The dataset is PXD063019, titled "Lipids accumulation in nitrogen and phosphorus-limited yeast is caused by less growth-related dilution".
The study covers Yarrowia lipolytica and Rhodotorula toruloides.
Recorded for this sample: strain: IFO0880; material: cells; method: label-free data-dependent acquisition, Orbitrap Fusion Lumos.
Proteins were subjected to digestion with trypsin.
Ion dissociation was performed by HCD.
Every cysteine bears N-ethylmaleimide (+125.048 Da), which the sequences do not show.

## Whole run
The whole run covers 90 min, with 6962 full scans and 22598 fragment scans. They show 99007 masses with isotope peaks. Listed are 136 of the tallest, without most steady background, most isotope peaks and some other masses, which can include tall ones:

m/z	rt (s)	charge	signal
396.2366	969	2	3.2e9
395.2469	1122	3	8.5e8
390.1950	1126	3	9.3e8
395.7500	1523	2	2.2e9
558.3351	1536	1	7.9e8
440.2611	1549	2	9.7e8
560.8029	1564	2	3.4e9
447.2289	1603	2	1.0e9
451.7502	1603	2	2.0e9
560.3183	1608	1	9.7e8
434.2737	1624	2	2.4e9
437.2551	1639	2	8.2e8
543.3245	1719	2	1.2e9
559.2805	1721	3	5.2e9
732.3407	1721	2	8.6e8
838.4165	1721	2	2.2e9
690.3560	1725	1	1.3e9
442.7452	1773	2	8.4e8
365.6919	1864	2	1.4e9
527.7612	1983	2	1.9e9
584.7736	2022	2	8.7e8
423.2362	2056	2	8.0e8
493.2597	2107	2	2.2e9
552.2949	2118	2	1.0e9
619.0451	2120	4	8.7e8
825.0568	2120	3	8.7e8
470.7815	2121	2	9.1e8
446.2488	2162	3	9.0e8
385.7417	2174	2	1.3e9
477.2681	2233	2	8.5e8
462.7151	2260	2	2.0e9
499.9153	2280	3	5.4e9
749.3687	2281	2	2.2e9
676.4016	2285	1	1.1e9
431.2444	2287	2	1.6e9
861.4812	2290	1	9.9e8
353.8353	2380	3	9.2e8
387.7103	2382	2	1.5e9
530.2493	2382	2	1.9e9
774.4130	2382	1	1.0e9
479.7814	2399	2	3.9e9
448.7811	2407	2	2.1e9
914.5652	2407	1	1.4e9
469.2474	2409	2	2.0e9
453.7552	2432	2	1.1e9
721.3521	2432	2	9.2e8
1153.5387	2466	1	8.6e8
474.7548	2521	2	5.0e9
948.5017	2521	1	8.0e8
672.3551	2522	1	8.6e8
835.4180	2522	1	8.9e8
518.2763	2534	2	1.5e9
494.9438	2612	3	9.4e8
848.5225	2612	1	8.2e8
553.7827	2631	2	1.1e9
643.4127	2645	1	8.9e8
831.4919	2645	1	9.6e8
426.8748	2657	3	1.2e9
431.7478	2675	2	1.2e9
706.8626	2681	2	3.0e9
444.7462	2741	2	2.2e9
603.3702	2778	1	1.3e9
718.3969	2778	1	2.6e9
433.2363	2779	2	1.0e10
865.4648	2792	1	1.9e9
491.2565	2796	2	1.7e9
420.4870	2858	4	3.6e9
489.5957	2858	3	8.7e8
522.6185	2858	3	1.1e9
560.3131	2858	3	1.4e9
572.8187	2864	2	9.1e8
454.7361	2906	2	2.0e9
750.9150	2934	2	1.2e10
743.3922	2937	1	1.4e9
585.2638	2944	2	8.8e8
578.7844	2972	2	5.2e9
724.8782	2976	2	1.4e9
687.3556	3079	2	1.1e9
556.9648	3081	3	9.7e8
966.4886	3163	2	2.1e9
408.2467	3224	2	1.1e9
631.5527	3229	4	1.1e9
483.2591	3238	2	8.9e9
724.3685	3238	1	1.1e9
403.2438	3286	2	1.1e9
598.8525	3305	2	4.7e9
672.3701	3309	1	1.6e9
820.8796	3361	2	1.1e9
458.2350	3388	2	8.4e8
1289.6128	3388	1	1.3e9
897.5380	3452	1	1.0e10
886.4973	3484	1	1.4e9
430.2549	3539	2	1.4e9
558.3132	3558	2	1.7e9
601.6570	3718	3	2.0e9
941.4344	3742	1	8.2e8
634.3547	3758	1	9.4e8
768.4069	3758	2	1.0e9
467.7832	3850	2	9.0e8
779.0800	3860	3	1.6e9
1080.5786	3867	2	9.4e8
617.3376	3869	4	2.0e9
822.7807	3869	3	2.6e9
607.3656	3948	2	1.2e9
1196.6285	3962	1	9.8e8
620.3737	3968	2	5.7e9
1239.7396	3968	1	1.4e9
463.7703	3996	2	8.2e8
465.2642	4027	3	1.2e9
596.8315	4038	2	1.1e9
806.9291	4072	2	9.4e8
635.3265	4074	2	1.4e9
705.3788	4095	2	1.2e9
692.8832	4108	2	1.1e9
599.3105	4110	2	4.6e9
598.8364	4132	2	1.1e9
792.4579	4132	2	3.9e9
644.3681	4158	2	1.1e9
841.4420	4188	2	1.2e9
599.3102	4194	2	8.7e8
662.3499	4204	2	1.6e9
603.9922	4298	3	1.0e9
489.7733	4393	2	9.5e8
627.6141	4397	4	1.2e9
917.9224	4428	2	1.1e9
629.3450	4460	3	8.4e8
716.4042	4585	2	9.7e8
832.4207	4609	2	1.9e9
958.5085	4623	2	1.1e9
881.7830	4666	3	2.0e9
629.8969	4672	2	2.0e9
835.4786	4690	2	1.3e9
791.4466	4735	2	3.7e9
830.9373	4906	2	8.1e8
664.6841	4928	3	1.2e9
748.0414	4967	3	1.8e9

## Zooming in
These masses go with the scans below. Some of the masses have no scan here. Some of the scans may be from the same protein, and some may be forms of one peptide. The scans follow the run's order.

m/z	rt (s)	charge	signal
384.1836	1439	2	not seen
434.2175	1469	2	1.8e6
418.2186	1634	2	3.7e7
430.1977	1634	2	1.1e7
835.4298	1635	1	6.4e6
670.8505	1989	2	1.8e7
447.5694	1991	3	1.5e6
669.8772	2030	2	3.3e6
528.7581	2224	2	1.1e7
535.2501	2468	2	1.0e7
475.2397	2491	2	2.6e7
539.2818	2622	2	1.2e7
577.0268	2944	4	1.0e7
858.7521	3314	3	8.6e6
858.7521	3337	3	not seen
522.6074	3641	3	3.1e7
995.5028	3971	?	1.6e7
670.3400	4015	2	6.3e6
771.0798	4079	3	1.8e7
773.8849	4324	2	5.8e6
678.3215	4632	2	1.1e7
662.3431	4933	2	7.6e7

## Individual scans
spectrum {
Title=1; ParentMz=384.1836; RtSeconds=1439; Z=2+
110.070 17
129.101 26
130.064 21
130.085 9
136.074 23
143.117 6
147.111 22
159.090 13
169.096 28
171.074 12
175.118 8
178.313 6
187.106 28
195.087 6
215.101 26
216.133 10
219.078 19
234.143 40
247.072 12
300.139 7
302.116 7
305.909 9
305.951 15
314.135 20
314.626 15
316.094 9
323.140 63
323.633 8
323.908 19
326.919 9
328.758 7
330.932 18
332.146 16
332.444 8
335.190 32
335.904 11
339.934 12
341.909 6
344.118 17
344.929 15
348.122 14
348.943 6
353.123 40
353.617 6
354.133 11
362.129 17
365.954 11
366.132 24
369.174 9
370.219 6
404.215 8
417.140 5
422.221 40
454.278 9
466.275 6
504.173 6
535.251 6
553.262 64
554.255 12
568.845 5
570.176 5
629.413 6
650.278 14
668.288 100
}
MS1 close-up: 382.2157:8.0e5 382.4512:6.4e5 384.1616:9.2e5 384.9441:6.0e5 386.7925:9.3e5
Peak labels: -
Interpretation: no reliable match

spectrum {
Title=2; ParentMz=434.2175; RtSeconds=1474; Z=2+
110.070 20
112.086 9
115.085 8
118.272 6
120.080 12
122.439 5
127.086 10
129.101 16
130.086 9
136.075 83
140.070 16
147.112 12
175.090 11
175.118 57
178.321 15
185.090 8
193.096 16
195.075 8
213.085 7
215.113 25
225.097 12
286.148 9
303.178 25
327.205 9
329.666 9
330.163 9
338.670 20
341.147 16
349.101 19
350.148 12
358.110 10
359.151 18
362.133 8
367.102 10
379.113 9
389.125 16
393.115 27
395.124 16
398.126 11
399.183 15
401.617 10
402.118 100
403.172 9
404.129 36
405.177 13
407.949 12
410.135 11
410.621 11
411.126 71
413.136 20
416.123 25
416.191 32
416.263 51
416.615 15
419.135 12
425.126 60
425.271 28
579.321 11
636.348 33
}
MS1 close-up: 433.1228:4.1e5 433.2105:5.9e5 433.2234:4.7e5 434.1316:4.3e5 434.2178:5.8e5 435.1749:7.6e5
Peak labels: -
Interpretation: unknown

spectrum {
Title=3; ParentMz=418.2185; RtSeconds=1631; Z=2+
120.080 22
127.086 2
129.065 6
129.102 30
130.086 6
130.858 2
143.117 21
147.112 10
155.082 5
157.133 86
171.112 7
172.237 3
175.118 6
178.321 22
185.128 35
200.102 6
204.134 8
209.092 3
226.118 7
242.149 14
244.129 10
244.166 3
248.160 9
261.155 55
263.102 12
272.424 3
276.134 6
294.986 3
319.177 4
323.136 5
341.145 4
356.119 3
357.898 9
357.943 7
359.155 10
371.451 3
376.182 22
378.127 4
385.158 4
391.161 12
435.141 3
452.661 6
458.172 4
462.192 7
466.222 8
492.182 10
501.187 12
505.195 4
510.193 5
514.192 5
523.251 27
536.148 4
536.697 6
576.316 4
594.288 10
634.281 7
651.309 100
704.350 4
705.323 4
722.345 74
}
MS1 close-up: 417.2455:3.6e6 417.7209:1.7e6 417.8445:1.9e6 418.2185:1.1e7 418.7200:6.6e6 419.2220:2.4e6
Peak labels: {"y1 +K": 147.112, "y2 +N": 261.155, "y3 +D": 376.182, "y4 +F": 523.251, "y5 +A": 594.288, "y6 +G": 651.309, "y7 +A": 722.345, "b2 +LA": 185.128, "b3 +G": 242.149, "y1-H2O": 129.102, "y1-NH3": 130.086, "y2-NH3": 244.129, "y3-NH3": 359.155, "y6-NH3": 634.281, "y7-NH3": 705.323, "a2": 157.133, "int(AG)": 129.065, "int(AGA)": 200.102, "int(FD)": 263.102, "int(GAF)": 276.134, "int(GAFD)": 391.161, "immonium F": 120.080}
Interpretation: LAGAFDNK [high, 99%]
Source protein: BY PROTMAP: gi|472588248|gb|EMS25720.1| iron permease FTR1 [Rhodosporidium toruloides NP11] (FGENESH: predicted gene_8.134, A0A0K3CHJ9)

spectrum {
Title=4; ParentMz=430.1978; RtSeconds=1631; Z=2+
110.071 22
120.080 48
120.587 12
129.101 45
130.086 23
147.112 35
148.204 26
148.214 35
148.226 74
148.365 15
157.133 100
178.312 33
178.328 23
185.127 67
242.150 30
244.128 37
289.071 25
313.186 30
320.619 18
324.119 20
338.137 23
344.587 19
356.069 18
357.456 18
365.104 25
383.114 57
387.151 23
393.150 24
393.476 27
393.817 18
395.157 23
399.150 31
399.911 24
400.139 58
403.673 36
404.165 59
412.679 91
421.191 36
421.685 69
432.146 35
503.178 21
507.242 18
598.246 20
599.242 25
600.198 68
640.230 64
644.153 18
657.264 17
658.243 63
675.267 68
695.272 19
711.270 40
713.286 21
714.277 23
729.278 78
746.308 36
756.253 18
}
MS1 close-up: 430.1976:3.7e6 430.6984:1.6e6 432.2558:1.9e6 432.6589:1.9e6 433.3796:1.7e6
Compared with scan 3, the neutral mass is about 23.96 Da heavier. Shared peaks include scan 3's b2, b3 and y1. Moved by the same mass: scan 3's y3 to 400.139, y6 to 675.267, y7 to 746.308.
Peak labels: {"y1 +K": 147.112, "y3 +D(al)N": 400.139, "y6 +GAF": 675.267, "y6++": 338.137, "y7 +A": 746.308, "b2 +LA": 185.127, "b3 +G": 242.150, "b4 +A": 313.186, "b6 +FD(al)": 599.242, "b7 +N": 713.286, "y1-H2O": 129.101, "y1-NH3": 130.086, "y2-NH3": 244.128, "y3-NH3": 383.114, "y6-H2O": 657.264, "y6-NH3": 658.243, "y7-NH3": 729.278, "b7-H2O": 695.272, "a2": 157.133, "precursor-H2O++": 421.191, "precursor-NH3++": 421.685, "immonium F": 120.080}
Interpretation: LAGAFDNK + an aluminium ion in place of three protons (+23.958 Da) (site open) [fairly high, 90%]
Source protein: BY PROTMAP: gi|472588248|gb|EMS25720.1| iron permease FTR1 [Rhodosporidium toruloides NP11] (FGENESH: predicted gene_8.134, A0A0K3CHJ9)

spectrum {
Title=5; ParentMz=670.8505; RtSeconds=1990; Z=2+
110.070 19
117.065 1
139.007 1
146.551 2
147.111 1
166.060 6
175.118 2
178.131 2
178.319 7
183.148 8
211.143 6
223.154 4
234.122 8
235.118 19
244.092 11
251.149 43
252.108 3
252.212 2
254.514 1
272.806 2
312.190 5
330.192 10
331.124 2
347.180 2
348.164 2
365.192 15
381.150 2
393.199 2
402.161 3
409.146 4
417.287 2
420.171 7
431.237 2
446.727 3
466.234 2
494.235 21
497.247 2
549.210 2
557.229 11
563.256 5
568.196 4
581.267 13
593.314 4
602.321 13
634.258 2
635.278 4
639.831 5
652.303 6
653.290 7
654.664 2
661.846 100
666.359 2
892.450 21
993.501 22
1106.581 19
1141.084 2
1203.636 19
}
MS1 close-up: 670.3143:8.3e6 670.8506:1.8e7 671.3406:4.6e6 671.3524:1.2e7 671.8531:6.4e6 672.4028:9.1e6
Peak labels: {"y1 +R": 175.118, "y5": 666.359, "y7 +PE": 892.450, "y7++": 446.727, "y8 +T": 993.501, "y8++": 497.247, "y9 +I": 1106.581, "y10 +P": 1203.636, "y10++": 602.321, "b2 +HP": 235.118, "y10-H2O++": 593.314, "b3-H2O": 330.192, "b4-H2O": 431.237, "b7-H2O++": 393.199, "precursor-H2O++": 661.846, "int(PI-CO)": 183.148, "int(PI)": 211.143, "int(PIT)": 312.190, "immonium H": 110.070}
Interpretation: HPITPEQVYTR [fairly high, 90%]
Source protein: LamB/YcsF family protein (FGENESH: predicted gene_10.25, A0A0K3CKW7)

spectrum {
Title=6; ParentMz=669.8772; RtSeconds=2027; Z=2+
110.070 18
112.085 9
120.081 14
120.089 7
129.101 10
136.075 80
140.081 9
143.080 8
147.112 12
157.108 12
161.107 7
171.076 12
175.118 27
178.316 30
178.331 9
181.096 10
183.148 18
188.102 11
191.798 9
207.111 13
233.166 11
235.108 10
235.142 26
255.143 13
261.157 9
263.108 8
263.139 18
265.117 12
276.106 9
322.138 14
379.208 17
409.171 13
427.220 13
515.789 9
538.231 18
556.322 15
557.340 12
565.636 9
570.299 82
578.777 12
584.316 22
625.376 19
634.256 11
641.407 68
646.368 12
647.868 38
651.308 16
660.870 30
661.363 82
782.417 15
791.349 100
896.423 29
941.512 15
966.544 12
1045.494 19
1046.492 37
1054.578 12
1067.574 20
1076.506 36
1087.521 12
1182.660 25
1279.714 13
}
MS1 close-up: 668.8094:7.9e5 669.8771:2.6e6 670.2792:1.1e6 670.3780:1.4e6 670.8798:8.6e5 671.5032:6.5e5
Peak labels: {"y1 +R": 175.118, "y5": 557.340, "y9": 941.512, "y10 +L": 1054.578, "y11 +Q": 1182.660, "b7": 782.417, "b9 +AL": 966.544, "b10 +T": 1067.574, "y1-H2O": 157.108, "y2-NH3": 255.143, "precursor-H2O++": 660.870, "precursor-NH3++": 661.363, "immonium R-NH3": 112.085}
Interpretation: RQLPASEALTPR [fairly high, 95%]
Source protein: Symplekin tight junction protein C terminal-domain containing protein (FGENESH: predicted gene_9.101, A0A0K3CGS5)

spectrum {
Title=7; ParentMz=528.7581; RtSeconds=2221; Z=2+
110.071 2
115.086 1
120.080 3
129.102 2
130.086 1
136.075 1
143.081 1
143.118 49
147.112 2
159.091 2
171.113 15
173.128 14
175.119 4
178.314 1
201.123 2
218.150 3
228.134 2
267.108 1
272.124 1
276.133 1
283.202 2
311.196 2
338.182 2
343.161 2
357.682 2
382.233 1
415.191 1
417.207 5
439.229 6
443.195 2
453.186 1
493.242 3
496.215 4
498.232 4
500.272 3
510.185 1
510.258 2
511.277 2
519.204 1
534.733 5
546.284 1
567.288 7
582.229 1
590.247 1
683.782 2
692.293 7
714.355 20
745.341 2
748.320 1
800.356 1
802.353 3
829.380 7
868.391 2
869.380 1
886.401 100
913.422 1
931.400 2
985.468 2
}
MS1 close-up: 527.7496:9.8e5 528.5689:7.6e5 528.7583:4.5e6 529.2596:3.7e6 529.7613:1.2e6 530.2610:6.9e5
Peak labels: {"y1 +R": 175.119, "y2 +Y": 338.182, "y3 +T": 439.229, "y4 +Q": 567.288, "y5 +F": 714.355, "y5++": 357.682, "y6 +D": 829.380, "y6++": 415.191, "y7 +G": 886.401, "y8 +V": 985.468, "y8++": 493.242, "b2 +AV": 171.113, "b3 +G": 228.134, "b4 +D": 343.161, "y7-H2O": 868.391, "y7-NH3": 869.380, "a2": 143.118, "int(VGD)": 272.124, "int(FQ)": 276.133, "immonium F": 120.080, "immonium Y": 136.075}
Interpretation: AVGDFQTYR [high, 99%]
Source protein: BY PROTMAP: gi|472588248|gb|EMS25720.1| iron permease FTR1 [Rhodosporidium toruloides NP11] (FGENESH: predicted gene_8.134, A0A0K3CHJ9)

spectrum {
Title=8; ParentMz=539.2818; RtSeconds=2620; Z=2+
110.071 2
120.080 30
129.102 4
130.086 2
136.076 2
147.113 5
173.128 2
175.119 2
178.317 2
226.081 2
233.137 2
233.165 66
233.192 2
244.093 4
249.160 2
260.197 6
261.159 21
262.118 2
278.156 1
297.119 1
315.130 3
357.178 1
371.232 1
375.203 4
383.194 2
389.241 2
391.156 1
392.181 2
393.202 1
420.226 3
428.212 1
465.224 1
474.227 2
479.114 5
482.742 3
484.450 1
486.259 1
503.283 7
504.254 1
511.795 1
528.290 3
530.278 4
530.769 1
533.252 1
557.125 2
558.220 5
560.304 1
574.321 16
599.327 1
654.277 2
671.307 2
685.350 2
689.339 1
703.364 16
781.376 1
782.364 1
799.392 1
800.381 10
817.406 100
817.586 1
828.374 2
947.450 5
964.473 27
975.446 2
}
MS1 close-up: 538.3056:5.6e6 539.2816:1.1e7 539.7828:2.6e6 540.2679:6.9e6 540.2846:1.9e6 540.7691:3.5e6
Peak labels: {"y1 +K": 147.113, "y2 +L": 260.197, "y3 +E": 389.241, "y4 +N": 503.283, "y5 +A": 574.321, "y6 +E": 703.364, "y7 +N": 817.406, "y8 +F": 964.473, "y8++": 482.742, "b2 +LF": 261.159, "b3 +N": 375.203, "y1-H2O": 129.102, "y1-NH3": 130.086, "y3-H2O": 371.232, "y4-NH3": 486.259, "y6-H2O": 685.350, "y7-H2O": 799.392, "y7-NH3": 800.381, "y8-NH3": 947.450, "y8-NH3++": 474.227, "a2": 233.165, "precursor-H2O++": 530.278, "precursor-NH3++": 530.769, "int(NE-H2O)": 226.081, "int(NE)": 244.093, "int(FN)": 262.118, "int(NEA-H2O)": 297.119, "int(NEA)": 315.130, "int(NEL)": 357.178, "int(ANEL)": 428.212, "immonium F": 120.080}
Interpretation: LFNEANELK [high, 99%]
Source protein: Modifier of rudimentary (Mod(R)) protein-domain containing protein (FGENESH: predicted gene_1.737, A0A0K3CCI7)

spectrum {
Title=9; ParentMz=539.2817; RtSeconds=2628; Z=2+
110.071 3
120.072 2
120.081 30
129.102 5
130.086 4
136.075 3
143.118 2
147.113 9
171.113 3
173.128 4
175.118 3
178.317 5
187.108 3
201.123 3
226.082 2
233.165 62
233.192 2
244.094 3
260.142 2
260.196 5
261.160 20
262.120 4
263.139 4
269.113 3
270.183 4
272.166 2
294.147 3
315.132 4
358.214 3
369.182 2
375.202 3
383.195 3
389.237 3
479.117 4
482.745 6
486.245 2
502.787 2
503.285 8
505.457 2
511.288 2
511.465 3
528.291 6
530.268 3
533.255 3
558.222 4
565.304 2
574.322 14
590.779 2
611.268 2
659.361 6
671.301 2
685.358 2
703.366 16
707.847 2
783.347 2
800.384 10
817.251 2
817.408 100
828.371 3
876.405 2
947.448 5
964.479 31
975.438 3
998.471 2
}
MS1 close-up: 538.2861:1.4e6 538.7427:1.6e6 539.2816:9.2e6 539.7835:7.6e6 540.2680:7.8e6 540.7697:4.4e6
The same precursor as scan 8 and at about the same time. Recurring here: scan 8's y2, y3, y4, y5, y6, y7, y8 and y8++.
Peak labels: {"y1 +K": 147.113, "y2 +L": 260.196, "y3 +E": 389.237, "y4 +N": 503.285, "y5 +A": 574.322, "y6 +E": 703.366, "y7 +N": 817.408, "y8 +F": 964.479, "y8++": 482.745, "b2 +LF": 261.160, "b3 +N": 375.202, "y1-H2O": 129.102, "y1-NH3": 130.086, "y6-H2O": 685.358, "y7-NH3": 800.384, "y8-NH3": 947.448, "a2": 233.165, "int(NE-H2O)": 226.082, "int(NE)": 244.094, "int(FN)": 262.120, "int(NEA)": 315.132, "immonium F": 120.081}
Interpretation: LFNEANELK [high, 99%]
Source protein: Modifier of rudimentary (Mod(R)) protein-domain containing protein (FGENESH: predicted gene_1.737, A0A0K3CCI7)

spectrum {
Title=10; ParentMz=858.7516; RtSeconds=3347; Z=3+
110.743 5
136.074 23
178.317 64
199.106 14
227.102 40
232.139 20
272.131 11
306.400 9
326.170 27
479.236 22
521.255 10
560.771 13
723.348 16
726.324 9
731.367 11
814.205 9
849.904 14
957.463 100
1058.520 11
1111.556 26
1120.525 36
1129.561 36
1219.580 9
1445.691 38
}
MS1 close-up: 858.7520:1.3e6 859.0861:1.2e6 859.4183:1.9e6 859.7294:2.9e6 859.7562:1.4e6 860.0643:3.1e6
Peak labels: {"y2 +GR": 232.139, "y7": 731.367, "y10 +YPE": 1120.525, "y10++": 560.771, "y11 +V": 1219.580, "y13 +PE": 1445.691, "y13++": 723.348, "b10": 957.463, "b10++": 479.236, "b11 +T": 1058.520, "b12 +A": 1129.561, "b12-H2O": 1111.556, "int(PE-CO)": 199.106, "int(PE)": 227.102, "int(PEV)": 326.170, "immonium Y": 136.074}
Interpretation: LHTVAGSAGYTAPEVYPEEGVVDGR [fairly high, 90%]
Source protein: a variant or close relative of RHTO0S06e06018g1_1 (RHTO0S_06e06018g, A0A061B421)

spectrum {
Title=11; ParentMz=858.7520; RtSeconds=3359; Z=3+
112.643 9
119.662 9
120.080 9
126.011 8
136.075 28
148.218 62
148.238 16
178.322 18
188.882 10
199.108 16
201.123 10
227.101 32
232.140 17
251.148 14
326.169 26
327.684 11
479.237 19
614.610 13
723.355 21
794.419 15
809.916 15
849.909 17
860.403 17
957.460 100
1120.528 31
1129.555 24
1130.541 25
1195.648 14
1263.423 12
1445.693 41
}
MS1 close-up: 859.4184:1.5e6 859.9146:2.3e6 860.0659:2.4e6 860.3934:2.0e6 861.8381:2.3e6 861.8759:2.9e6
The same precursor as scan 10 and at about the same time. Recurring here: scan 10's b10, b10++, b12, y2, y10, y13 and y13++.
Peak labels: {"y2 +GR": 232.140, "y8": 860.403, "y10 +YP": 1120.528, "y13 +PEV": 1445.693, "y13++": 723.355, "b2 +LH": 251.148, "b9": 794.419, "b10 +Y": 957.460, "b10++": 479.237, "b12 +TA": 1129.555, "int(PE-CO)": 199.108, "int(TV)": 201.123, "int(PE)": 227.101, "int(PEV)": 326.169, "immonium Y": 136.075}
Interpretation: LHTVAGSAGYTAPEVYPEEGVVDGR [fairly high, 90%]
Source protein: a variant or close relative of RHTO0S06e06018g1_1 (RHTO0S_06e06018g, A0A061B421)

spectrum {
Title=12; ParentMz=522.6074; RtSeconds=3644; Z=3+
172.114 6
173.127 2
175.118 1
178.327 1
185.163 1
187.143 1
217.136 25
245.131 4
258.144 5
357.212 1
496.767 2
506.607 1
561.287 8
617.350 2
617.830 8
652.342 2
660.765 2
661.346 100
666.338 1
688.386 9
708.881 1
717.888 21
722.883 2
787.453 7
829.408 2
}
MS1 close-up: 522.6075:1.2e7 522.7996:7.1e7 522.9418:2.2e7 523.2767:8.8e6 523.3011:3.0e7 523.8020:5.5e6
Peak labels: {"y1 +R": 175.118, "y7++": 496.767, "y8++ +E": 561.287, "y9++ +I": 617.830, "y10++ +S": 661.346, "y11++ +I": 717.888, "b2 +MI": 245.131, "y10-H2O++": 652.342, "y11-H2O++": 708.881, "a2": 217.136}
Interpretation: MISIEQLEQYRR [high, 99%]
Source protein: 3,4-dihydroxy-2-butanone 4-phosphate synthase (FGENESH: predicted gene_9.352, A0A0K3CL10)
Likely interfering peptide: SGLVADIEIK [z=2] - b3 258.144, b4 357.212, y5 617.350, y6 688.386, y7 787.453

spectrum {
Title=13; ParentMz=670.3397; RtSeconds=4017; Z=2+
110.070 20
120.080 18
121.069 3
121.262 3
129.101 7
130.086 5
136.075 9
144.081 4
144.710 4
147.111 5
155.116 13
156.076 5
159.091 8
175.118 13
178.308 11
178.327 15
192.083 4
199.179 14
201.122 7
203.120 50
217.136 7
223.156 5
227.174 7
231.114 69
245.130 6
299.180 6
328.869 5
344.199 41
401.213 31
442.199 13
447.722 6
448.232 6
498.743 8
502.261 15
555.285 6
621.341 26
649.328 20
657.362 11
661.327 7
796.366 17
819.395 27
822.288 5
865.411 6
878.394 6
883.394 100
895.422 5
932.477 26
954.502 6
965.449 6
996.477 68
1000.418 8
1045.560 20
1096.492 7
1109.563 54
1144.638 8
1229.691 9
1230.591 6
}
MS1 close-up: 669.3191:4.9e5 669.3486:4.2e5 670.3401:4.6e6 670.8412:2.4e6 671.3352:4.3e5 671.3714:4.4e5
Peak labels: {"y1 +R": 175.118, "y3 +PE": 401.213, "y4 +T": 502.261, "y5 +F": 649.328, "y6 +M(ox)": 796.366, "y7 +S": 883.394, "y7++": 442.199, "y8 +I": 996.477, "y8++": 498.743, "y9 +I": 1109.563, "y9++": 555.285, "b2 +VM": 231.114, "b3 +I": 344.199, "y7-CH4SO": 819.395, "y8-CH4SO": 932.477, "y9-CH4SO": 1045.560, "a2": 203.120, "precursor-H2O++": 661.327, "int(II-CO)": 199.179, "int(IS)": 201.122, "int(MI-CO)": 217.136, "int(II)": 227.174, "int(MI)": 245.130, "immonium F": 120.080}
Interpretation: VMIISM(ox)FTPER [high, 99%]
Source protein: BY PROTMAP: gi|342319138|gb|EGU11089.1| purine nucleoside permease [Rhodotorula glutinis ATCC 204091] (FGENESH: predicted gene_3.10, A0A0K3CA02)

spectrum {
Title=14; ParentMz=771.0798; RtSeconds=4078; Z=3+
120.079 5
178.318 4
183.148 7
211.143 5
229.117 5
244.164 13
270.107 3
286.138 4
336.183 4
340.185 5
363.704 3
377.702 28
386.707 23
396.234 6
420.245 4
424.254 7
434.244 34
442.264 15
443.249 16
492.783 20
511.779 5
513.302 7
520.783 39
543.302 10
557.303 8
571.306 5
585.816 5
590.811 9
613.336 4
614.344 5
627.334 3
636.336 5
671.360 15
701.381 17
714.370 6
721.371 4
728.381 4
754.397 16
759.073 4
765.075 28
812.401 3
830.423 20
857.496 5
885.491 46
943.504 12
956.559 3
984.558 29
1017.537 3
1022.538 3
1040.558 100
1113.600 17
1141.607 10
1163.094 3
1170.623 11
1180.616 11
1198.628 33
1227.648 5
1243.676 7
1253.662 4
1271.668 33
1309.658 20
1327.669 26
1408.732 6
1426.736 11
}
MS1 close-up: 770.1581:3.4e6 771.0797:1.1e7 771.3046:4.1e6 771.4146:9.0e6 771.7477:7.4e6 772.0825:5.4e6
Peak labels: {"y2 +PK": 244.164, "y4 +PT": 442.264, "y5 +A": 513.302, "y6 +T": 614.344, "y7 +S": 701.381, "y8 +E": 830.423, "y9 +L": 943.504, "y10 +P": 1040.558, "y10++": 520.783, "y11 +T": 1141.607, "y11++": 571.306, "y12 +G": 1198.628, "y13 +E": 1327.669, "y14 +V": 1426.736, "b4": 396.234, "b5 +F": 543.302, "b6 +Q": 671.360, "b6++": 336.183, "b7++ +T": 386.707, "b8 +L": 885.491, "b8++": 443.249, "b9 +V": 984.558, "b9++": 492.783, "b10 +E": 1113.600, "b10++": 557.303, "b11 +G": 1170.623, "b11++": 585.816, "b12 +T": 1271.668, "b12++": 636.336, "y4-H2O": 424.254, "y10-H2O": 1022.538, "y10-H2O++": 511.779, "y12-H2O": 1180.616, "y12-H2O++": 590.811, "y13-H2O": 1309.658, "y14-H2O": 1408.732, "b7-H2O": 754.397, "b7-H2O++": 377.702, "b8-H2O++": 434.244, "b12-H2O": 1253.662, "b12-H2O++": 627.334, "a8": 857.496, "a9": 956.559, "a12": 1243.676, "precursor-H2O+++": 765.075, "int(PL-CO)": 183.148, "int(PL)": 211.143, "int(VE)": 229.117, "int(VEG)": 286.138, "int(PLE)": 340.185, "immonium F": 120.079}
Interpretation: RAPAFQTLVEGTPLESTAPTPK [high, 99%]
Source protein: Hamartin protein-domain containing protein (FGENESH: predicted gene_4.188, A0A0K3CH82)

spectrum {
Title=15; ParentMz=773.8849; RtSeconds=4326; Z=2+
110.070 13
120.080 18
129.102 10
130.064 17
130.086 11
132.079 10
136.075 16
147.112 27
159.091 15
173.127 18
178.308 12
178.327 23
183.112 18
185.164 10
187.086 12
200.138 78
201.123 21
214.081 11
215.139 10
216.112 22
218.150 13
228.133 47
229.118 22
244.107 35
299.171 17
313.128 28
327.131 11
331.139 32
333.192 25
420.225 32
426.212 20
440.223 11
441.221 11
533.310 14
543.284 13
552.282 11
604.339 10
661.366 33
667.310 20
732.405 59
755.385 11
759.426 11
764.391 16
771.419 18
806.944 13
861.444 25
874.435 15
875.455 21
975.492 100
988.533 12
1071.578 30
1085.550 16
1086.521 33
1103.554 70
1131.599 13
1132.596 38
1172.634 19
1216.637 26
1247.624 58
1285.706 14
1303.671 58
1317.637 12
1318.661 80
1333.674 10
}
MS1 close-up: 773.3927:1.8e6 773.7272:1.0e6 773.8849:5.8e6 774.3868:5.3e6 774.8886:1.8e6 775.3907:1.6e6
Peak labels: {"y1 +K": 147.112, "y2 +W": 333.192, "y3 +S": 420.225, "y4 +L": 533.310, "y5 +A": 604.339, "y6 +G": 661.366, "y7 +A": 732.405, "y8 +E": 861.444, "y9 +N": 975.492, "y10 +Q": 1103.554, "y10++": 552.282, "y11 +L": 1216.637, "y12 +S": 1303.671, "b2 +GW": 244.107, "b3 +S": 331.139, "y1-H2O": 129.102, "y1-NH3": 130.086, "y10-H2O": 1085.550, "y10-NH3": 1086.521, "b3-H2O": 313.128, "b4-H2O": 426.212, "a2": 216.112, "int(SL-CO)": 173.127, "int(SL-H2O)": 183.112, "int(SL)": 201.123, "immonium W": 159.091}
Interpretation: GWSLQNEAGALSWK [high, 99%]
Source protein: PX domain-containing protein (AAT19DRAFT_12036, A0A2T0AF50)

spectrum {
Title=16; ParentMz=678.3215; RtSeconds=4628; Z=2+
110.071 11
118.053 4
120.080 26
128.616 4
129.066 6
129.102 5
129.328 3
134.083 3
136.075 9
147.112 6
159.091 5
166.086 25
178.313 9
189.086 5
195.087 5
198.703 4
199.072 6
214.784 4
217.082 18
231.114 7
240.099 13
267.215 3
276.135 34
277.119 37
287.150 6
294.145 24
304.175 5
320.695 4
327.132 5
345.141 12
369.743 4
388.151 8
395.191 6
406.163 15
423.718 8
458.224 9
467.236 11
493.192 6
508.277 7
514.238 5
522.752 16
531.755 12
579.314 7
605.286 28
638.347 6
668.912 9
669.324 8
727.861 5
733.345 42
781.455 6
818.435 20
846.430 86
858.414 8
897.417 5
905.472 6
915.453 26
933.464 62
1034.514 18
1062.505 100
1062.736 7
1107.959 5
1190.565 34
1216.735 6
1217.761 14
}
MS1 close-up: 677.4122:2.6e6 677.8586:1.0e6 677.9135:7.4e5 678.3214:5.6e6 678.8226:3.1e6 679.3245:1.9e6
Peak labels: -
Interpretation: unidentified

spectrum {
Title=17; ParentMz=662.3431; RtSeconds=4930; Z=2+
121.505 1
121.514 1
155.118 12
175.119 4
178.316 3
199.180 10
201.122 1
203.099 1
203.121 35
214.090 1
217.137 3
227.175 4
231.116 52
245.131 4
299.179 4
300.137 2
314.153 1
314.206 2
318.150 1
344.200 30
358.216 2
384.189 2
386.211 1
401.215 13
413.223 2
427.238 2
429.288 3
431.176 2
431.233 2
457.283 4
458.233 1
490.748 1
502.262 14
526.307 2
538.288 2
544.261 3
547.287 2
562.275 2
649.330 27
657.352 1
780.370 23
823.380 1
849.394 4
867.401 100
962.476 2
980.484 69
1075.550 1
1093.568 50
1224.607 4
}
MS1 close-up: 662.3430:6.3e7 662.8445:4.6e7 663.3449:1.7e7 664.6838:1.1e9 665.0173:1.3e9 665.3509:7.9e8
Relative to scan 13, the neutral mass is about 15.99 Da lighter. Shared peaks include scan 13's b2, b3, y1, y3, y4 and y5. Shifted by that mass, divided by the ion's charge: that scan's y6 to 780.370, y7 to 867.401, y8 to 980.484, y8++ to 490.748, y9 to 1093.568.
Peak labels: {"y1 +R": 175.119, "y3 +PE": 401.215, "y4 +T": 502.262, "y5 +F": 649.330, "y6 +M": 780.370, "y7 +S": 867.401, "y8 +I": 980.484, "y8++": 490.748, "y9 +I": 1093.568, "y9++": 547.287, "y10 +M": 1224.607, "b2 +VM": 231.116, "b3 +I": 344.200, "b4 +I": 457.283, "y3-NH3": 384.189, "y7-H2O": 849.394, "y8-H2O": 962.476, "y9-H2O": 1075.550, "y9-H2O++": 538.288, "b5-H2O": 526.307, "b6-H2O": 657.352, "a2": 203.121, "a4": 429.288, "int(II-CO)": 199.180, "int(IS)": 201.122, "int(MI-CO)": 217.137, "int(II)": 227.175, "int(MI)": 245.131, "int(IIS)": 314.206, "int(MII)": 358.216}
Interpretation: VMIISMFTPER [high, 99%]
Source protein: BY PROTMAP: gi|342319138|gb|EGU11089.1| purine nucleoside permease [Rhodotorula glutinis ATCC 204091] (FGENESH: predicted gene_3.10, A0A0K3CA02)

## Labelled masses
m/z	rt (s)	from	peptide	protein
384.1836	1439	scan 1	no label	-
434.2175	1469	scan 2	no label	-
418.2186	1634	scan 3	LAGAFDNK	BY PROTMAP: gi|472588248|gb|EMS25720.1| iron permease FTR1 [Rhodosporidium toruloides NP11] (A0A0K3CHJ9)
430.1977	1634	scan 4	LAGAFDNK plus an aluminium ion in place of three protons (+23.958 Da), site not determined	BY PROTMAP: gi|472588248|gb|EMS25720.1| iron permease FTR1 [Rhodosporidium toruloides NP11] (A0A0K3CHJ9)
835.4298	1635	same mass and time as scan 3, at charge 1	LAGAFDNK	BY PROTMAP: gi|472588248|gb|EMS25720.1| iron permease FTR1 [Rhodosporidium toruloides NP11] (A0A0K3CHJ9)
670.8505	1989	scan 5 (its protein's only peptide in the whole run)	HPITPEQVYTR	LamB/YcsF family protein (A0A0K3CKW7) (rests on one peptide)
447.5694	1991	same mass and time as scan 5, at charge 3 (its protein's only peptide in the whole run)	HPITPEQVYTR	LamB/YcsF family protein (A0A0K3CKW7) (rests on one peptide)
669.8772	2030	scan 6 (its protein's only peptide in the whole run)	RQLPASEALTPR	Symplekin tight junction protein C terminal-domain containing protein (A0A0K3CGS5) (rests on one peptide)
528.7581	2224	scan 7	AVGDFQTYR	BY PROTMAP: gi|472588248|gb|EMS25720.1| iron permease FTR1 [Rhodosporidium toruloides NP11] (A0A0K3CHJ9)
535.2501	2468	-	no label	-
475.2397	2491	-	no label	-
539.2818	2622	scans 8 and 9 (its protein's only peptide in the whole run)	LFNEANELK	Modifier of rudimentary (Mod(R)) protein-domain containing protein (A0A0K3CCI7) (rests on one peptide)
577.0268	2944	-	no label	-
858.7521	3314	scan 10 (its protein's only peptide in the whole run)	LHTVAGSAGYTAPEVYPEEGVVDGR	a variant or close relative of RHTO0S06e06018g1_1 (A0A061B421) (rests on one peptide)
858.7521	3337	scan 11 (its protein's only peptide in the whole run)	LHTVAGSAGYTAPEVYPEEGVVDGR	a variant or close relative of RHTO0S06e06018g1_1 (A0A061B421) (rests on one peptide)
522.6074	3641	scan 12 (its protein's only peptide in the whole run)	MISIEQLEQYRR	3,4-dihydroxy-2-butanone 4-phosphate synthase (A0A0K3CL10) (rests on one peptide)
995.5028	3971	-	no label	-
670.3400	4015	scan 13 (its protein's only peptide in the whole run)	VMIISM(ox)FTPER	BY PROTMAP: gi|342319138|gb|EGU11089.1| purine nucleoside permease [Rhodotorula glutinis ATCC 204091] (A0A0K3CA02) (rests on one peptide)
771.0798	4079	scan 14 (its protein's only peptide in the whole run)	RAPAFQTLVEGTPLESTAPTPK	Hamartin protein-domain containing protein (A0A0K3CH82) (rests on one peptide)
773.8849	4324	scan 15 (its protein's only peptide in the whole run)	GWSLQNEAGALSWK	PX domain-containing protein (A0A2T0AF50) (rests on one peptide)
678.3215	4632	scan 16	no label	-
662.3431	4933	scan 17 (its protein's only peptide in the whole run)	VMIISMFTPER	BY PROTMAP: gi|342319138|gb|EGU11089.1| purine nucleoside permease [Rhodotorula glutinis ATCC 204091] (A0A0K3CA02) (rests on one peptide)

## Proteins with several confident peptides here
- Scans 3, 4 and 7: 2 peptides of BY PROTMAP: gi|472588248|gb|EMS25720.1| iron permease FTR1 [Rhodosporidium toruloides NP11] (FGENESH: predicted gene_8.134, A0A0K3CHJ9). These scans cover residues 138-145 and 246-254 of its 388 residues.